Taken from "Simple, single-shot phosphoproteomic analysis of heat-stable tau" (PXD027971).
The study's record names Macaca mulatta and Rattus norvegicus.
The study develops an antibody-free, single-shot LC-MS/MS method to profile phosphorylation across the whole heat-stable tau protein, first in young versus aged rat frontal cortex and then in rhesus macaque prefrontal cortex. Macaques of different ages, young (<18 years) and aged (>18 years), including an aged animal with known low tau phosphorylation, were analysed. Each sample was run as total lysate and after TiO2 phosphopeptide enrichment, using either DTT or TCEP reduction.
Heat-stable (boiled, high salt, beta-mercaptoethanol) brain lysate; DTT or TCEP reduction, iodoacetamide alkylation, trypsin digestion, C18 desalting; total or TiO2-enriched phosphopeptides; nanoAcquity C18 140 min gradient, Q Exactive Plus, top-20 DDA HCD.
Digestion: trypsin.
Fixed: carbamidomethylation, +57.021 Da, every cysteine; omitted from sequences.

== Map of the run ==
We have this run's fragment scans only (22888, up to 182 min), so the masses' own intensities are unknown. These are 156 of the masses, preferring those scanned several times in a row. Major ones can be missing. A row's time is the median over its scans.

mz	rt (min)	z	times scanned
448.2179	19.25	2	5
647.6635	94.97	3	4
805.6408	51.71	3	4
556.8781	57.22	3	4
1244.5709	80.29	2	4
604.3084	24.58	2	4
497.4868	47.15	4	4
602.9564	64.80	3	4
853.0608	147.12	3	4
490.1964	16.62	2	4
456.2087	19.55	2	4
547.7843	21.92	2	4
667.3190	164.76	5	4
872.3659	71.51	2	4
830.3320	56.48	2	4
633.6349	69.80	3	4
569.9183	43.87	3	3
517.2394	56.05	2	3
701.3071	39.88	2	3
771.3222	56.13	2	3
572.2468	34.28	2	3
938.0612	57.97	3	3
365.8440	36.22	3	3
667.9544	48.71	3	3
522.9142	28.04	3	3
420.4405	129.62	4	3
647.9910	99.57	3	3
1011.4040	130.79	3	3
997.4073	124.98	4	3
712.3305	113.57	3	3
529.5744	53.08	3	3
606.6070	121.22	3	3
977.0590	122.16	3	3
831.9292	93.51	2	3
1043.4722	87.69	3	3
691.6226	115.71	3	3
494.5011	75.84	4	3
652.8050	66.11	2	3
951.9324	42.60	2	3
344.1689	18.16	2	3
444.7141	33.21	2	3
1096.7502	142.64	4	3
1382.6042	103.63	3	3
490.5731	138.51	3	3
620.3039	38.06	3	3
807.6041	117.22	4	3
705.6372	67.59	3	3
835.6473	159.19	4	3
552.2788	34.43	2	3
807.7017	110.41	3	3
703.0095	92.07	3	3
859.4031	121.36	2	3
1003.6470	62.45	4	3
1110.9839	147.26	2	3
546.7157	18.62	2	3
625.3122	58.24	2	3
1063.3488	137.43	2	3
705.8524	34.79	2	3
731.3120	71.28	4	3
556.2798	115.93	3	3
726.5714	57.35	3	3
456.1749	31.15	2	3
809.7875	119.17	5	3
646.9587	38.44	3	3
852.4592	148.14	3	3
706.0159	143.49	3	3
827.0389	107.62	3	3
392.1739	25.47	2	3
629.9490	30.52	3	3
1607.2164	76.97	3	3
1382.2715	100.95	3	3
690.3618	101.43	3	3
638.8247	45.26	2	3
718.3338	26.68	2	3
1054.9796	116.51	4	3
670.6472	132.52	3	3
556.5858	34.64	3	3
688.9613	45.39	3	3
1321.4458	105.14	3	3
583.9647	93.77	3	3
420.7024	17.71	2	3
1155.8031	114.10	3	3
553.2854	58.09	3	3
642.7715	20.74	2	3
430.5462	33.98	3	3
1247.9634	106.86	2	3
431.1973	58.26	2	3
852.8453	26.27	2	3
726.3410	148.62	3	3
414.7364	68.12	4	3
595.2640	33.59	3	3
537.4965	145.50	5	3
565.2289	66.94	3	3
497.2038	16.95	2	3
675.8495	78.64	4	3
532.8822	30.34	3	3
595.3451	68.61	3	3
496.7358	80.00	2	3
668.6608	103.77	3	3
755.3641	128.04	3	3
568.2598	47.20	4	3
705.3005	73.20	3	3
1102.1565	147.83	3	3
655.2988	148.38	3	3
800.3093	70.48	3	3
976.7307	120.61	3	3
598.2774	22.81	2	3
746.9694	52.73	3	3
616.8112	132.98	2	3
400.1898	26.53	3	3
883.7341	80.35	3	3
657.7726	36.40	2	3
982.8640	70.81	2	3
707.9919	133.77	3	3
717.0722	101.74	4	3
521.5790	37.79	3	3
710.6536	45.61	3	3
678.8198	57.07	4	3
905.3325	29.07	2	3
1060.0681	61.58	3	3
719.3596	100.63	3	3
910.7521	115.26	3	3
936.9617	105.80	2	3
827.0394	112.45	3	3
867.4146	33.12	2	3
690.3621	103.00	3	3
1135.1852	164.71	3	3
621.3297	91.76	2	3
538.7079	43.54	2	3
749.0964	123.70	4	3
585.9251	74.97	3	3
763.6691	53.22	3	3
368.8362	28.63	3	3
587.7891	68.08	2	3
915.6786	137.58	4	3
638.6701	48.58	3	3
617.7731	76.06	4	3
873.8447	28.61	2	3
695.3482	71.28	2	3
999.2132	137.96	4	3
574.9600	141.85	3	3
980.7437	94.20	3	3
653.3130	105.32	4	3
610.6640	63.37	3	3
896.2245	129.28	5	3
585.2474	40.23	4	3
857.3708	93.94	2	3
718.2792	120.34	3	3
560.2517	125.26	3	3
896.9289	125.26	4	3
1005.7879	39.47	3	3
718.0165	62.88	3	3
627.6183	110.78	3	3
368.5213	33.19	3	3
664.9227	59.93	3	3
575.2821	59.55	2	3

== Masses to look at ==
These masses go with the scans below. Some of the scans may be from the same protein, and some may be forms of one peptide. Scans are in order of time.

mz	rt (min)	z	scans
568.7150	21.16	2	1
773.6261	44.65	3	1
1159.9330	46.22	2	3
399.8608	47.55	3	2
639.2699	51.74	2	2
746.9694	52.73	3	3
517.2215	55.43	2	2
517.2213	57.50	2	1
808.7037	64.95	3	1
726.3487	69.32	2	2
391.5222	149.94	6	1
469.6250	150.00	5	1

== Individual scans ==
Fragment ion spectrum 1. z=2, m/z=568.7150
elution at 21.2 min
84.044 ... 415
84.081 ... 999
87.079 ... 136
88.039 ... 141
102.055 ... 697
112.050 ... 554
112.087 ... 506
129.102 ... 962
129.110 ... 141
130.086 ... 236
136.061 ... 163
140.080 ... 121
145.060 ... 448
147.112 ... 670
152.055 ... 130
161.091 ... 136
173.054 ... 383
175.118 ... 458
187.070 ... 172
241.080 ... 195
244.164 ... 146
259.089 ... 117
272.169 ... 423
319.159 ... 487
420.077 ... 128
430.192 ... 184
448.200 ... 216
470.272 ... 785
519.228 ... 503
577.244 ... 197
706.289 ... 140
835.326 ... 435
Sequences that fit:
- DGEEEEEGDK (0.99)
From: Enhancer trap locus 4 (Etl4, A0A8I6GEH8, Rattus norvegicus)
Interpreted peaks: 84.081: immonium K-NH3 | 129.102: y1-H2O | 102.055: immonium E | 147.112: y1 | 319.159: y3 | 145.060: a2 | 835.326: y7 | 84.044: immonium E-H2O | 173.054: b2 | 130.086: y1-NH3 | 448.200: y4 | 577.244: y5 | 430.192: y4-H2O | 88.039: a1 | 706.289: y6

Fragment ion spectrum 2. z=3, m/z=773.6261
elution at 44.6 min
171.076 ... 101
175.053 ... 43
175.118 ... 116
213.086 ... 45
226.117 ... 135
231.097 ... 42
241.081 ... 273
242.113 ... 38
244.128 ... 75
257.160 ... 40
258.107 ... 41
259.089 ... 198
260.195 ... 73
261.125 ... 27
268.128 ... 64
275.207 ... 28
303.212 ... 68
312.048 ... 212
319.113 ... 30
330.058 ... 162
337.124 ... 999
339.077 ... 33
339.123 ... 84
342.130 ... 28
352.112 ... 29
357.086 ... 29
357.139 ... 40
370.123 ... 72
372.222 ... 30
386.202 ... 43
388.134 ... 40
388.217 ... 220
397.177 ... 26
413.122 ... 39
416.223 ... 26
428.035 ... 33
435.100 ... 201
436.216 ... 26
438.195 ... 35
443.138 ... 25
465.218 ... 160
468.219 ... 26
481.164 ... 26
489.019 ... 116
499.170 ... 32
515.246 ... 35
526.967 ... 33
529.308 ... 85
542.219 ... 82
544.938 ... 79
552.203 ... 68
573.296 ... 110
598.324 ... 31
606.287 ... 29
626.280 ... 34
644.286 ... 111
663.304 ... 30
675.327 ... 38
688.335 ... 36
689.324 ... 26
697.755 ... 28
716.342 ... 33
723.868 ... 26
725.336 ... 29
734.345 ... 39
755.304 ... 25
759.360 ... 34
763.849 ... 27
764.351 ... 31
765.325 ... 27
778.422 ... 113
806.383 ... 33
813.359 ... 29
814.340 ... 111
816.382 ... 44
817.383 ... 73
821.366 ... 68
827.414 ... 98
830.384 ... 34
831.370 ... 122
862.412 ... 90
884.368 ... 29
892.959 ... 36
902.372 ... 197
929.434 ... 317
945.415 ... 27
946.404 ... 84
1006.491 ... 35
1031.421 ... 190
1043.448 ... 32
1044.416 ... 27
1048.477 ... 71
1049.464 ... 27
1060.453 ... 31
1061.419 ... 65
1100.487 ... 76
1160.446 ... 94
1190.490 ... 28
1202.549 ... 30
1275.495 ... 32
Sequences that fit:
- KGAEEEEEEEDDDS(ph)EEEIK (0.99)
From: Dematin actin binding protein (Dmtn, A0A8I6AT61, Rattus norvegicus)
Interpreted peaks: 902.372: b8 | 1031.421: b9 | 831.370: y7-H3PO4 | 644.286: b6 | 1160.446: b10 | 946.404: y8-H3PO4 | 260.195: y2 | 1061.419: y9-H3PO4 | 386.202: b4 | 257.160: b3 | 515.246: b5 | 626.280: b6-H2O | 716.342: y6-H3PO4 | 1275.495: b11 | 884.368: b8-H2O

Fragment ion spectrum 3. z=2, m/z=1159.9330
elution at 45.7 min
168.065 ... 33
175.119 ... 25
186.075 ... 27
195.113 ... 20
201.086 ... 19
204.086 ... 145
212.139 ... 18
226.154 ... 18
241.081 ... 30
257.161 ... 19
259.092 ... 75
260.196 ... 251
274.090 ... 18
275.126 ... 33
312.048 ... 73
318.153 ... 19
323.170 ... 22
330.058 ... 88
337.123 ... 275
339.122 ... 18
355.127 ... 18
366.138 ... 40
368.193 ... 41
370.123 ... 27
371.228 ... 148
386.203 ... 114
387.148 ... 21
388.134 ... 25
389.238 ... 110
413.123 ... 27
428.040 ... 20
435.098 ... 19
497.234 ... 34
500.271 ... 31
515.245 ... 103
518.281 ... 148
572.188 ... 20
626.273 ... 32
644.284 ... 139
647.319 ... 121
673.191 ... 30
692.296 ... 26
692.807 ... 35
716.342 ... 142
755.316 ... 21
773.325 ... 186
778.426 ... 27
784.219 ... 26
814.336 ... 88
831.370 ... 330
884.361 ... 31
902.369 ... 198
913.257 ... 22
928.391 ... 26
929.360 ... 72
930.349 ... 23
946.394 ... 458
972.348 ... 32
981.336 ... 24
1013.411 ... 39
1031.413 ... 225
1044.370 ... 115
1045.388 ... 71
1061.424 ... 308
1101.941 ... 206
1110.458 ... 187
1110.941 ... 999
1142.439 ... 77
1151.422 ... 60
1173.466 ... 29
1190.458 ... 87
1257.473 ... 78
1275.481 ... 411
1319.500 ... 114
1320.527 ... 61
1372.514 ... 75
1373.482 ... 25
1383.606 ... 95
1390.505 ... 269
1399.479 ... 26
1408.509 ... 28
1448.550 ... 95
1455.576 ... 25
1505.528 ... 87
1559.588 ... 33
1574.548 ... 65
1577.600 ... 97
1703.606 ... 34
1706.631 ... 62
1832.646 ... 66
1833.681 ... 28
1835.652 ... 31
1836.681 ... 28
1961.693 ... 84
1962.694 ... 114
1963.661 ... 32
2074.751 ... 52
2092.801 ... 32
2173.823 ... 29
The same neutral mass as scan 2, in a different charge state. Shared peaks include scan 2's b3, b4, b5, b6, b8, b9, b11 and y2.
Sequences that fit:
- KGAEEEEEEEDDDS(ph)EEEIK (0.99)
From: Dematin actin binding protein (Dmtn, A0A8I6AT61, Rattus norvegicus)
Interpreted peaks: 1110.941: precursor-H3PO4 2+ | 946.394: y8-H3PO4 | 1275.481: b11 | 831.370: y7-H3PO4 | 1061.424: y9-H3PO4 | 1390.505: b12 | 260.196: y2 | 1031.413: b9 | 902.369: b8 | 773.325: b7 | 371.228: y3-H2O | 518.281: y4 | 716.342: y6-H3PO4 | 644.284: b6 | 647.319: y5 | 1044.370: y8 | 386.203: b4 | 1962.694: b17-H3PO4 isotope | 1319.500: y11-H3PO4 | 389.238: y3 | 515.245: b5 | 1577.600: y13-H3PO4 | 1448.550: y12-H3PO4 | 1190.458: y10-H3PO4 | 1505.528: b13 | 1961.693: b17-H3PO4 | 1257.473: b11-H2O | 1142.439: b10-H2O | 1372.514: b12-H2O | 259.092: int EE | 929.360: y7 | 1832.646: b16-H3PO4 | 1574.548: b14-H3PO4 | 1706.631: y14-H3PO4 | 1151.422: precursor-NH3 2+ | 2074.751: b18-H3PO4 | 368.193: b4-H2O | 1013.411: b9-H2O | 1703.606: b15-H3PO4 | 497.234: b5-H2O | 626.273: b6-H2O | 2092.801: y18-H3PO4 | 884.361: b8-H2O | 1835.652: y15-H3PO4 | 500.271: y4-H2O | 241.081: int EE-H2O | 370.123: int EEE-H2O | 1399.479: y11-H2O | 1373.482: b12-NH3 | 388.134: int EEE | 981.336: b17-H3PO4 2+ | 755.316: b7-H2O | 387.148: int GAEE | 257.161: b3 | 201.086: int AE

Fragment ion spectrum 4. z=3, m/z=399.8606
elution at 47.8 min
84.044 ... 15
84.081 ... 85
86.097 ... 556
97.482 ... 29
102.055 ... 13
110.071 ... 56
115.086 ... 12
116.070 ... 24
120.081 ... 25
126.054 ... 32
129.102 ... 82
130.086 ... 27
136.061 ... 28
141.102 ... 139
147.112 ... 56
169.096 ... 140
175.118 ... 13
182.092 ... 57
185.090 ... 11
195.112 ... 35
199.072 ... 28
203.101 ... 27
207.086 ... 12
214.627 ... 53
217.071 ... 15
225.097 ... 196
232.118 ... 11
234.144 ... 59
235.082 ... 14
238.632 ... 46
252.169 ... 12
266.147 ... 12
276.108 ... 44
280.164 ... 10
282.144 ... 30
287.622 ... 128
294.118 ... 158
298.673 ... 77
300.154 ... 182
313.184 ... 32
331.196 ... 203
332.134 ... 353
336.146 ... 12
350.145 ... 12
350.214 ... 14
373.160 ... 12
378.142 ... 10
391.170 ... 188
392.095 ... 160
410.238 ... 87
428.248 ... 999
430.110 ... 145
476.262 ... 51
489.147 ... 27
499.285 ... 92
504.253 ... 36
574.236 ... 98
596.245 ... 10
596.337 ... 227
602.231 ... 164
Sequences that fit:
- SHS(ph)PLPAPPSK (0.98)
From: Serine/arginine-rich splicing factor 6 (Srsf6, G3V6S8, Rattus norvegicus)
Interpreted peaks: 428.248: y4 | 86.097: immonium L/I | 596.337: y6 | 331.196: y3 | 225.097: b2 | 391.170: b4-H3PO4 | 602.231: b5 | 392.095: b3 | 294.118: b3-H3PO4 | 169.096: int PA | 141.102: int PA-CO | 574.236: a5 | 499.285: y5 | 410.238: y4-H2O | 84.081: immonium K-NH3 | 129.102: y1-H2O | 298.673: y6 2+ | 234.144: y2 | 147.112: y1 | 110.071: immonium H | 214.627: y4 2+ | 504.253: b5-H3PO4 | 195.112: int PP | 313.184: y3-H2O | 282.144: int PPS | 489.147: b4 | 130.086: y1-NH3 | 207.086: b2-H2O | 350.145: b6 2+ | 266.147: int PAP | 185.090: int PS | 378.142: int S(ph)PL

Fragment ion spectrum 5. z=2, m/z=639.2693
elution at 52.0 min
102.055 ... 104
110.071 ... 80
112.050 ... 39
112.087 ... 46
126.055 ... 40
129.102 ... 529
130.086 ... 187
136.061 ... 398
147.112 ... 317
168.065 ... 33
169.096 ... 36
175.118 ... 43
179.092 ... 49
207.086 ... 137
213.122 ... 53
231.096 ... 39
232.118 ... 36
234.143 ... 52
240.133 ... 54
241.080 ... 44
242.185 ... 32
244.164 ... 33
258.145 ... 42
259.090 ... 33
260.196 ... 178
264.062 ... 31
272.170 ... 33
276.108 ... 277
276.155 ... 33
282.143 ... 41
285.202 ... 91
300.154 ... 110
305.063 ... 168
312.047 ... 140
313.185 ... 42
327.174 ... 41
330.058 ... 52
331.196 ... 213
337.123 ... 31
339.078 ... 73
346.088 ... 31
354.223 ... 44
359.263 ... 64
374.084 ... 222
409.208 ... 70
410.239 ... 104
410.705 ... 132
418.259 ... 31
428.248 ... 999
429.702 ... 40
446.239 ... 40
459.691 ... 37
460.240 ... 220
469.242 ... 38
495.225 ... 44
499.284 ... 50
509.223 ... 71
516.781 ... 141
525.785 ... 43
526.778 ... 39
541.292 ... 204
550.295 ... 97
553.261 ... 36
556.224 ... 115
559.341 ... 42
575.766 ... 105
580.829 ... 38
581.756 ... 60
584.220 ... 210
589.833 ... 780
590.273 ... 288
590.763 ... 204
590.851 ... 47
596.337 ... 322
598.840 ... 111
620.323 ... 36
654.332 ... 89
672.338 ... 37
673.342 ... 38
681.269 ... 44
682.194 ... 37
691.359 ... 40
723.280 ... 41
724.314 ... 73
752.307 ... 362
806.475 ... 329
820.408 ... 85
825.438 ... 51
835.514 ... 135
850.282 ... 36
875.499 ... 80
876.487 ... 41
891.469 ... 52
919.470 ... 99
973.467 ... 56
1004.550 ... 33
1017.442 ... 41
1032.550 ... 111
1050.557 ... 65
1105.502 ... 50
Relative to scan 4, this peptide measures about 79.96 Da heavier. The peaks in common include scan 4's y1, y2, y3, y4, y5 and y6. Shifted by that mass: scan 4's b2 to 305.063, b5 to 682.194.
Sequences that fit:
- S(ph)HS(ph)PLPAPPSK (0.99)
From: Serine/arginine-rich splicing factor 6 (Srsf6, G3V6S8, Rattus norvegicus)
Interpreted peaks: 428.248: y4 | 129.102: y1-H2O | 752.307: b7-H3PO4 | 806.475: y8 | 596.337: y6 | 147.112: y1 | 590.273: precursor-H3PO4 2+ | 374.084: b3-H3PO4 | 331.196: y3 | 584.220: b5-H3PO4 | 130.086: y1-NH3 | 305.063: b2 | 207.086: b2-H3PO4 | 410.239: y4-H2O | 110.071: immonium H | 875.499: y9-H3PO4 | 973.467: y9 | 234.143: y2 | 499.284: y5 | 681.269: b6-H3PO4 | 313.185: y3-H2O | 282.143: int PPS | 682.194: b5 | 850.282: b7

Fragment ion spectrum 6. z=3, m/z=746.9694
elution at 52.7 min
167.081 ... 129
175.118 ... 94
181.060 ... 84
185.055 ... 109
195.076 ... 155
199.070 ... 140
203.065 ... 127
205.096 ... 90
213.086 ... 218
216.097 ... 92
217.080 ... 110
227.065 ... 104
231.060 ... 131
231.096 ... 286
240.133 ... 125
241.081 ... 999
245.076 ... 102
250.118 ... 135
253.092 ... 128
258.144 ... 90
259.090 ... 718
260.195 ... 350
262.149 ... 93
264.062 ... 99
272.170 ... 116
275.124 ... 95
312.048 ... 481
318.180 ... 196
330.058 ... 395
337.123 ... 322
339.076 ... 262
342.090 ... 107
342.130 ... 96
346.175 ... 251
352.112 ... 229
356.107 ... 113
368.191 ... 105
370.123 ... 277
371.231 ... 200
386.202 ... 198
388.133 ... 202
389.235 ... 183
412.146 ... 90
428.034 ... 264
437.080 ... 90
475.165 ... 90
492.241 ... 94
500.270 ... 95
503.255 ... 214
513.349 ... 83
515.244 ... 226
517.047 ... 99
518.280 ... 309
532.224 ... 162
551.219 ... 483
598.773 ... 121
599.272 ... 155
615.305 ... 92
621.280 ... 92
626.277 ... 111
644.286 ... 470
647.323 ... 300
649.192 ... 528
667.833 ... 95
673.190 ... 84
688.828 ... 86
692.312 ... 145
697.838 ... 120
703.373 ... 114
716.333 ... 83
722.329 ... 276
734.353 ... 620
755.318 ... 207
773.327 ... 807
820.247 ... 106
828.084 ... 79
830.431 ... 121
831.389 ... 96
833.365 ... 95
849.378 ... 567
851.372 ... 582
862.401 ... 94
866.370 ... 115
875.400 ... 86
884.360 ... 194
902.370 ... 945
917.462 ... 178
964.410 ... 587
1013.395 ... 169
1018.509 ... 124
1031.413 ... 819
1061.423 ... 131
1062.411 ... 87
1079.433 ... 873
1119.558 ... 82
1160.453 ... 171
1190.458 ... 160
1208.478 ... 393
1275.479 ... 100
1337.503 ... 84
Against scan 3, this peptide measures about 79.97 Da lighter. Recurring here: that scan's b7, b8, b9, b11, y2, y3, y4 and y5. Shifted by that mass: scan 3's y7 to 849.378, y8 to 964.410.
Sequences that fit:
- KGAEEEEEEEDDDSEEEIK (0.99)
From: Dematin actin binding protein (Dmtn, A0A8I6AT61, Rattus norvegicus)
Interpreted peaks: 241.081: int EE-H2O | 902.370: b8 | 1079.433: y9 | 1031.413: b9 | 773.327: b7 | 259.090: int EE | 734.353: y6 | 964.410: y8 | 849.378: y7 | 644.286: b6 | 1208.478: y10 | 260.195: y2 | 518.280: y4 | 647.323: y5 | 231.096: int EE-CO | 370.123: int EEE-H2O | 515.244: b5 | 755.318: b7-H2O | 388.133: int EEE | 371.231: y3-H2O | 386.202: b4 | 884.360: b8-H2O | 389.235: y3 | 1160.453: b10 | 1013.395: b9-H2O | 1190.458: y10-H2O | 199.070: int SE-H2O | 1061.423: y9-H2O | 231.060: int DD | 203.065: int DS | 240.133: b3-NH3 | 626.277: b6-H2O | 217.080: int SE | 185.055: int DS-H2O | 368.191: b4-H2O | 227.065: int ED-H2O | 245.076: int ED | 1275.479: b11 | 500.270: y4-H2O | 475.165: int SEEE | 1062.411: y9-NH3

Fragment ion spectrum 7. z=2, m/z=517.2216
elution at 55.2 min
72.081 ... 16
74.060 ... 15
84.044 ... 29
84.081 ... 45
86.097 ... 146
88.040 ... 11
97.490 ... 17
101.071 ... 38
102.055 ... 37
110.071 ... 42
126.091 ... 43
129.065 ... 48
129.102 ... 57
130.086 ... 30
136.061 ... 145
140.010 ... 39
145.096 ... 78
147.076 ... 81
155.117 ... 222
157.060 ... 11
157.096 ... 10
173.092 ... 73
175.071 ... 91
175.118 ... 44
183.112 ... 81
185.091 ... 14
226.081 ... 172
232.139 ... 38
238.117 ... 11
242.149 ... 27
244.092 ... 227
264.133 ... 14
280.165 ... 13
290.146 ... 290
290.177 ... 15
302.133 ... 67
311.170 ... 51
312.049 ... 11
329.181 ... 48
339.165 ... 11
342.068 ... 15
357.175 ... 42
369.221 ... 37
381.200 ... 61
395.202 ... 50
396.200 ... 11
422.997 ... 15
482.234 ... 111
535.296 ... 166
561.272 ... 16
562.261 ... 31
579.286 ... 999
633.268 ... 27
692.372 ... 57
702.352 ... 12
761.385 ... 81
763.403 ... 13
Sequences that fit:
- SSS(ph)LPSYGR (0.98)
From: Dematin actin binding protein (Dmtn, A0A8I6AT61, Rattus norvegicus)
Interpreted peaks: 579.286: y5 | 290.146: y5 2+ | 244.092: b3-H3PO4 | 86.097: immonium L/I | 482.234: y4 | 175.071: b2 | 147.076: a2 | 761.385: y7-H3PO4 | 381.200: y7-H3PO4 2+ | 692.372: y6 | 395.202: y3 | 175.118: y1 | 357.175: b4-H3PO4 | 232.139: y2 | 562.261: y5-NH3 | 561.272: y5-H2O | 342.068: b3 | 185.091: int PS | 157.060: b2-H2O | 157.096: int PS-CO

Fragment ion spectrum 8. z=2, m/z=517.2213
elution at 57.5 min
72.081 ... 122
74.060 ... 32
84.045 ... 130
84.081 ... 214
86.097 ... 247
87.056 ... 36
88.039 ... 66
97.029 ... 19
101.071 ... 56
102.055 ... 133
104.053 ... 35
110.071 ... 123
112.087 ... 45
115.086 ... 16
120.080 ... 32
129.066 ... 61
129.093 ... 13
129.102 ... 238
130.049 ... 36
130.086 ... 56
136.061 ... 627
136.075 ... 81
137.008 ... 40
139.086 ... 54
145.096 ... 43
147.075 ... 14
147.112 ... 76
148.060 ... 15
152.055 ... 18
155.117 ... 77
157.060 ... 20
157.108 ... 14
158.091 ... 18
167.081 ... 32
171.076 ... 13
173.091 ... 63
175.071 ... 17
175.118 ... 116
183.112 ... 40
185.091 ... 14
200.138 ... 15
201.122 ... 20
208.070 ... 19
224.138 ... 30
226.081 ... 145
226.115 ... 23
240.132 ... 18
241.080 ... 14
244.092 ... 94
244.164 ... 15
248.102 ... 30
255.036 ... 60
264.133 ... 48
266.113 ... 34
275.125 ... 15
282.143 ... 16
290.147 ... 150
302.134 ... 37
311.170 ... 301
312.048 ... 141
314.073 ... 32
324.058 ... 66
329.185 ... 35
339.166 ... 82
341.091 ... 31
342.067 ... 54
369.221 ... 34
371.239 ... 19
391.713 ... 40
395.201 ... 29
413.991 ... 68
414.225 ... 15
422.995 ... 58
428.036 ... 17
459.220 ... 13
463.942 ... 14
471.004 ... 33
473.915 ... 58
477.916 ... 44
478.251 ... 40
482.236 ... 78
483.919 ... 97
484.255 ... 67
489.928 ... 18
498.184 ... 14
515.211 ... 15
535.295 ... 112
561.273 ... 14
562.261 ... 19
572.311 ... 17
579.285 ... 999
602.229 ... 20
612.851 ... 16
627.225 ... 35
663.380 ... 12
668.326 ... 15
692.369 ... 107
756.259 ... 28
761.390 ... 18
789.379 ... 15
The same precursor as scan 7, but 2 min later. A modification may sit on another residue here, which would move the fragments between the two sites. Shared peaks include that scan's b3, y1, y3, y4, y5, y5 2+ and y6.
Sequences that fit:
- SS(ph)SLPSYGR (0.60)
- S(ph)SSLPSYGR (0.20)
- SSS(ph)LPSYGR (0.20)
Positional isomers that this scan does not fully resolve.
From: Dematin actin binding protein (Dmtn, A0A8I6AT61, Rattus norvegicus)
Interpreted peaks for the first candidate: 579.285: y5 | 86.097: immonium L/I | 290.147: y5 2+ | 175.118: y1 | 692.369: y6 | 244.092: b3-H3PO4 | 136.075: immonium Y | 482.236: y4 | 324.058: b3-H2O | 255.036: b2 | 342.067: b3 | 112.087: immonium R-NH3 | 314.073: a3 | 395.201: y3 | 157.060: b2-H3PO4 | 562.261: y5-NH3 | 158.091: y1-NH3 | 761.390: y7-H2O | 157.108: y1-H2O | 561.273: y5-H2O

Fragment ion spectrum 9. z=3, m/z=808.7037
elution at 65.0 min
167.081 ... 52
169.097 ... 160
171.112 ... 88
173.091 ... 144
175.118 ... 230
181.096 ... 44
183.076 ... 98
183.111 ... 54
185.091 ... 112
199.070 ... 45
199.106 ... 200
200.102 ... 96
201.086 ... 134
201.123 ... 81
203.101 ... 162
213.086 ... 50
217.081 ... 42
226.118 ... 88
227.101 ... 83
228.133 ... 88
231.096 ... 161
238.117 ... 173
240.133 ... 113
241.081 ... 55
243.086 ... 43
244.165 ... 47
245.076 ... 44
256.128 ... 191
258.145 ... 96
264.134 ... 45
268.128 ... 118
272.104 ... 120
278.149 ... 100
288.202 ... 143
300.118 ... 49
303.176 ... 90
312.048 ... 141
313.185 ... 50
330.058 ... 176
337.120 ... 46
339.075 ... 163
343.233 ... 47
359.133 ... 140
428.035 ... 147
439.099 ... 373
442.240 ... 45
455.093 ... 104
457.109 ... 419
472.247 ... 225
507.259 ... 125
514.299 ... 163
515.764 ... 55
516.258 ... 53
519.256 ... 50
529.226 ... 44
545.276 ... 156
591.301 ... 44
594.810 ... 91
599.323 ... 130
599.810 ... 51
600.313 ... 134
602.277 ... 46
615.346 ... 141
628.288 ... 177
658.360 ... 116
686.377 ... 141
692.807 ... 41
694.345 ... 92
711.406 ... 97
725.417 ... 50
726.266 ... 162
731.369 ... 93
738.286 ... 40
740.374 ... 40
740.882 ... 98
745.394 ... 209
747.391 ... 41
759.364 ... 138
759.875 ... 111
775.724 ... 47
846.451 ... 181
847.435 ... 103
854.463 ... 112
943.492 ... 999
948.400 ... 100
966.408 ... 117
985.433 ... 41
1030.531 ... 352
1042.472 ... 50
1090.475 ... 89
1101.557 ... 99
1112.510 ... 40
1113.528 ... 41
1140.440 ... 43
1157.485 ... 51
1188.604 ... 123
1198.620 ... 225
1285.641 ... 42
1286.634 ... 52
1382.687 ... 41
Sequences that fit:
- AAPTSSSSSS(ph)PPSPASPTSLNQGAR selected as M+2 (0.55)
- AAPTSSSSS(ph)SPPSPASPTSLNQGAR selected as M+2 (0.15)
- AAPTSSSS(ph)SSPPSPASPTSLNQGAR selected as M+2 (0.10)
- AAPTSSSSSSPPS(ph)PASPTSLNQGAR selected as M+2 (0.05)
Positional isomers that this scan does not fully resolve.
From: Enhancer trap locus 4 (Etl4, A0A8I6GEH8, Rattus norvegicus)
Interpreted peaks for the first candidate: 943.492: y9 | 1030.531: y10 | 175.118: y1 | 472.247: y9 2+ | 1198.620: y12 | 745.394: y7 | 256.128: int SPA | 846.451: y8 | 238.117: int SPA-H2O | 545.276: y5 | 600.313: y12 2+ isotope | 507.259: y10-NH3 2+ | 658.360: y6 | 240.133: b3 | 1101.557: y11 | 731.369: y15-H2O 2+ | 303.176: y3 | 515.764: y10 2+ | 1286.634: y13 isotope | 599.810: y12 2+ | 602.277: b7 | 591.301: y12-NH3 2+ | 1285.641: y13 | 1382.687: y14 | 740.374: y15 2+

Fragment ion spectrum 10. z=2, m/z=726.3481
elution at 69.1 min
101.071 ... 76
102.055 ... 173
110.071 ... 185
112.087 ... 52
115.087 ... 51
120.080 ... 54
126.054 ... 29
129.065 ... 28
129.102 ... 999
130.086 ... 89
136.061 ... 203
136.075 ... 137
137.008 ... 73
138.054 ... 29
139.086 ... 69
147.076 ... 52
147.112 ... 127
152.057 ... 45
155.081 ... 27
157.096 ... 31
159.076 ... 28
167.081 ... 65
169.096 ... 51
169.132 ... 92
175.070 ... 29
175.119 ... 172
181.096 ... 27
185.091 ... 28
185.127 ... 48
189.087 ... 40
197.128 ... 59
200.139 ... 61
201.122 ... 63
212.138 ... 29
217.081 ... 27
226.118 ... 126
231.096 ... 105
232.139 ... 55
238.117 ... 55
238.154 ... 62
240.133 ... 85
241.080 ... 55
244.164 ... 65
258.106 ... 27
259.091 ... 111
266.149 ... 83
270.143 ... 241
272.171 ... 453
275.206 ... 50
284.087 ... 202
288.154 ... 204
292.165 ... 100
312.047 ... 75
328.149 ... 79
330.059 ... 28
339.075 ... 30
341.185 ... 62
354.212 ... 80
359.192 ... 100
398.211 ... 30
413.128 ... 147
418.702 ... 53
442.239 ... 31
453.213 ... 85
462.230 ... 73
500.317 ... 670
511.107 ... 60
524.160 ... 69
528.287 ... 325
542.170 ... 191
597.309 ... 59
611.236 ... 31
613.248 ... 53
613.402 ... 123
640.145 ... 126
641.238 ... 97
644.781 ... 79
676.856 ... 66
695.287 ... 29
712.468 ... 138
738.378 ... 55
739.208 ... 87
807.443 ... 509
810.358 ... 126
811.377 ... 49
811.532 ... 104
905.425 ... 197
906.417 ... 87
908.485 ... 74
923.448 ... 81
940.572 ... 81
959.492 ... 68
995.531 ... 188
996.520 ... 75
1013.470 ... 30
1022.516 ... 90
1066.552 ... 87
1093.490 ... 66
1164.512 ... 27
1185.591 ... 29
Sequences that fit:
- SSIASTPLS(ph)PQAGR (0.99)
From: Enhancer trap locus 4 (Etl4, A0A8I6GEH8, Rattus norvegicus)
Interpreted peaks: 807.443: y8-H3PO4 | 528.287: y5 | 270.143: b3-H2O | 288.154: b3 | 905.425: y8 | 995.531: y10-H3PO4 | 175.119: y1 | 359.192: b4 | 1066.552: y11-H3PO4 | 453.213: y8 2+ | 101.071: immonium Q | 908.485: y9-H3PO4 | 1093.490: y10 | 341.185: b4-H2O | 597.309: y6-H3PO4 | 232.139: y2 | 112.087: immonium R-NH3 | 147.076: a2 | 695.287: y6 | 175.070: b2

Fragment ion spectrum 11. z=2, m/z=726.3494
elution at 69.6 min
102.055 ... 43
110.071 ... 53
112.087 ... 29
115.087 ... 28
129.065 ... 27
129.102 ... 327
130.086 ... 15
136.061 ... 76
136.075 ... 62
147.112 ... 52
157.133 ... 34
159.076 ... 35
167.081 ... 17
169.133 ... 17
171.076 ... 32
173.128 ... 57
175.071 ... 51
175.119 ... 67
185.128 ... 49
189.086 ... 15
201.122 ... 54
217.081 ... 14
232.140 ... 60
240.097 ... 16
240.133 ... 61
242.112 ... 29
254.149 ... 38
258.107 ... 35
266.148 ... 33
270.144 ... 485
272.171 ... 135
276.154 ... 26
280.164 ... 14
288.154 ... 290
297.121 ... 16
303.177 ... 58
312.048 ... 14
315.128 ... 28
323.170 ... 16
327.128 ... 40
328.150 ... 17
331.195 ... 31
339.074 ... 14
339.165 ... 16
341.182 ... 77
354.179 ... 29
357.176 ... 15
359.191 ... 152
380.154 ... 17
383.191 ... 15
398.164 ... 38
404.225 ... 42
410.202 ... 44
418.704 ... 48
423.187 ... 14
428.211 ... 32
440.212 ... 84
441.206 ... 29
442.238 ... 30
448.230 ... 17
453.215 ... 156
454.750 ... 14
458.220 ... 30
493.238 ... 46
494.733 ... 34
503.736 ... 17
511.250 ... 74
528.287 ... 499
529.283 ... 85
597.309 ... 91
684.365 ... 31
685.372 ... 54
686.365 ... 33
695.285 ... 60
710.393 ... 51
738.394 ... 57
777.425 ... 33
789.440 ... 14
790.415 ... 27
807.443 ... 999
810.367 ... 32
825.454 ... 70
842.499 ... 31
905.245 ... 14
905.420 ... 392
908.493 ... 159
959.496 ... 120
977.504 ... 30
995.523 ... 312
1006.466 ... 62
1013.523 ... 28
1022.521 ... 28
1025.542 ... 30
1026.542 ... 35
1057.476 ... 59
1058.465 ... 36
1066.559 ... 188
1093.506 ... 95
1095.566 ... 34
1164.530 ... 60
The same precursor as scan 10. Recurring here: scan 10's b4, y1, y2, y5, y6, y8, y8 2+ and y10.
Sequences that fit:
- SSIASTPLS(ph)PQAGR (0.99)
From: Enhancer trap locus 4 (Etl4, A0A8I6GEH8, Rattus norvegicus)
Interpreted peaks: 807.443: y8-H3PO4 | 528.287: y5 | 270.144: b3-H2O | 905.420: y8 | 995.523: y10-H3PO4 | 288.154: b3 | 1066.559: y11-H3PO4 | 908.493: y9-H3PO4 | 453.215: y8 2+ | 359.191: b4 | 1093.506: y10 | 597.309: y6-H3PO4 | 341.182: b4-H2O | 175.119: y1 | 1006.466: y9 | 232.140: y2 | 695.285: y6 | 1164.530: y11 | 303.177: y3 | 173.128: int SI-CO | 201.122: int SI | 710.393: y7-H3PO4 | 175.071: b2 | 185.128: int IA | 404.225: y8-H3PO4 2+ | 159.076: int AS | 494.733: y9-H2O 2+ | 157.133: int IA-CO | 428.211: b5-H2O | 171.076: int ST-H2O | 331.195: a4 | 112.087: immonium R-NH3 | 129.065: int AG | 503.736: y9 2+ | 189.086: int ST | 357.176: int ASTP | 454.750: y9-H3PO4 2+

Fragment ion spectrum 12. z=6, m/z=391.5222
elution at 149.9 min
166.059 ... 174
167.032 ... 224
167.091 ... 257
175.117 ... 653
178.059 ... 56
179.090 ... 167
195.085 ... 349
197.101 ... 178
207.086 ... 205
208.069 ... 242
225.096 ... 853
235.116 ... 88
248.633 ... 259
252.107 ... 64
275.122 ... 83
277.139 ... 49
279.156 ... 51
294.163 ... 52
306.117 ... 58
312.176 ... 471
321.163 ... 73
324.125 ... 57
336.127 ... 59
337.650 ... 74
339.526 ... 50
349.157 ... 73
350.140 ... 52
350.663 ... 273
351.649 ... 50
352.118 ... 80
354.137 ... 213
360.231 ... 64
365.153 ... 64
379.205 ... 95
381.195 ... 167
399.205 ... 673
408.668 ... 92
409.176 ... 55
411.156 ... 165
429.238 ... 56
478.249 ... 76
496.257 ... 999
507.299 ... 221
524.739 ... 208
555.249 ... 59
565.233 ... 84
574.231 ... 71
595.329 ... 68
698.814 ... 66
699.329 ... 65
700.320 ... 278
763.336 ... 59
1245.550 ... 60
Sequences that fit:
- SHEGPGHGGPHGHRPHDVPSHR (0.99)
From: Serine/threonine-protein phosphatase 1 regulatory subunit 10 (Ppp1r10, O55000, Rattus norvegicus)
Interpreted peaks: 496.257: y4 | 225.096: b2 | 399.205: y3 | 175.117: y1 | 312.176: y2 | 195.085: int GH | 248.633: y4 2+ | 167.091: int GH-CO | 354.137: b3 | 207.086: b2-H2O | 197.101: a2 | 381.195: y3-H2O | 411.156: b4 | 408.668: b9 2+ | 235.116: int PH | 565.233: b6 | 478.249: y4-H2O | 349.157: int GPGH | 595.329: y5 | 252.107: int GHG | 336.127: b3-H2O | 306.117: int HEG-H2O | 324.125: int HEG | 294.163: y2-H2O | 350.140: int PHD | 351.649: b7 2+

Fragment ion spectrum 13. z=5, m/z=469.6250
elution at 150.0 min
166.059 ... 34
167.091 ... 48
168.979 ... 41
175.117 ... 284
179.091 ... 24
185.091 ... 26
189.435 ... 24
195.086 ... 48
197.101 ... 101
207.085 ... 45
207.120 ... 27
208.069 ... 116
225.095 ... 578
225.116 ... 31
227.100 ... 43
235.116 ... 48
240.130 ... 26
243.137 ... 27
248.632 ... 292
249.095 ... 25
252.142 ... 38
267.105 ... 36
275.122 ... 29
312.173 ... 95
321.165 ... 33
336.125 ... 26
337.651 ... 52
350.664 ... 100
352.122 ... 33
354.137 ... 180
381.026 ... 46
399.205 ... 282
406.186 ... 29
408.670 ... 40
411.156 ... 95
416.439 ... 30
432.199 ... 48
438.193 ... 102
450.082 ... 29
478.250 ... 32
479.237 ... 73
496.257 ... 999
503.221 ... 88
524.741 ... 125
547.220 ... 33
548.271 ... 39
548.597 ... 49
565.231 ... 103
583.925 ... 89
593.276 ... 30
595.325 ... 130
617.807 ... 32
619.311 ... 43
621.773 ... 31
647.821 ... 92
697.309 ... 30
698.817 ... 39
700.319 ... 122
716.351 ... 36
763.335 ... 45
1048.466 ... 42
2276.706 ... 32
Same neutral mass as scan 12, in a different charge state and at about the same time. Shared peaks include scan 12's b6, b9 2+, y1, y2, y3, y4, y4 2+ and y5.
Sequences that fit:
- SHEGPGHGGPHGHRPHDVPSHR (0.99)
From: Serine/threonine-protein phosphatase 1 regulatory subunit 10 (Ppp1r10, O55000, Rattus norvegicus)
Interpreted peaks: 496.257: y4 | 225.095: b2 | 248.632: y4 2+ | 175.117: y1 | 399.205: y3 | 354.137: b3 | 595.325: y5 | 565.231: b6 | 197.101: a2 | 411.156: b4 | 312.173: y2 | 647.821: y11 2+ | 583.925: b17 3+ | 235.116: int PH | 167.091: int GH-CO | 195.086: int GH | 207.085: b2-H2O | 619.311: y10 2+ | 408.670: b9 2+ | 548.271: y15 3+ | 716.351: y12 2+ | 267.105: int HE | 547.220: b6-H2O | 478.250: y4-H2O | 207.120: int PH-CO | 336.125: b3-H2O | 185.091: int PS | 249.095: int HE-H2O

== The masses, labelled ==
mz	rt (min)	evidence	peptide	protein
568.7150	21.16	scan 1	DGEEEEEGDK	Etl4
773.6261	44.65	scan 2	KGAEEEEEEEDDDS(ph)EEEIK	Dmtn
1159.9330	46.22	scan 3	KGAEEEEEEEDDDS(ph)EEEIK	Dmtn
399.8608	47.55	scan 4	SHS(ph)PLPAPPSK	Srsf6
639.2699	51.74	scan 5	S(ph)HS(ph)PLPAPPSK	Srsf6
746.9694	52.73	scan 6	KGAEEEEEEEDDDSEEEIK	Dmtn
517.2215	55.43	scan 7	SSS(ph)LPSYGR	Dmtn
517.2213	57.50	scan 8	SS(ph)SLPSYGR (site uncertain)	Dmtn
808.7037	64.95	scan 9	AAPTSSSSSS(ph)PPSPASPTSLNQGAR selected as M+2 (site uncertain)	Etl4
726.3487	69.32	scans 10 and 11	SSIASTPLS(ph)PQAGR	Etl4
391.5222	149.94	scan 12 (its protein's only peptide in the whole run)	SHEGPGHGGPHGHRPHDVPSHR	Ppp1r10 (rests on one peptide)
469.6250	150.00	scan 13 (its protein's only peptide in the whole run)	SHEGPGHGGPHGHRPHDVPSHR	Ppp1r10 (rests on one peptide)

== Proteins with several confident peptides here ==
- Scans 1, 9, 10 and 11: 3 peptides of Enhancer trap locus 4 (Etl4, A0A8I6GEH8, Rattus norvegicus). These scans cover residues 1176-1185, 1882-1895 and 1936-1960 of its 1992 residues.
- Scans 2, 3, 6, 7 and 8: 2 peptides of Dematin actin binding protein (Dmtn, A0A8I6AT61, Rattus norvegicus). These scans cover residues 213-231 and 287-295 of its 405 residues.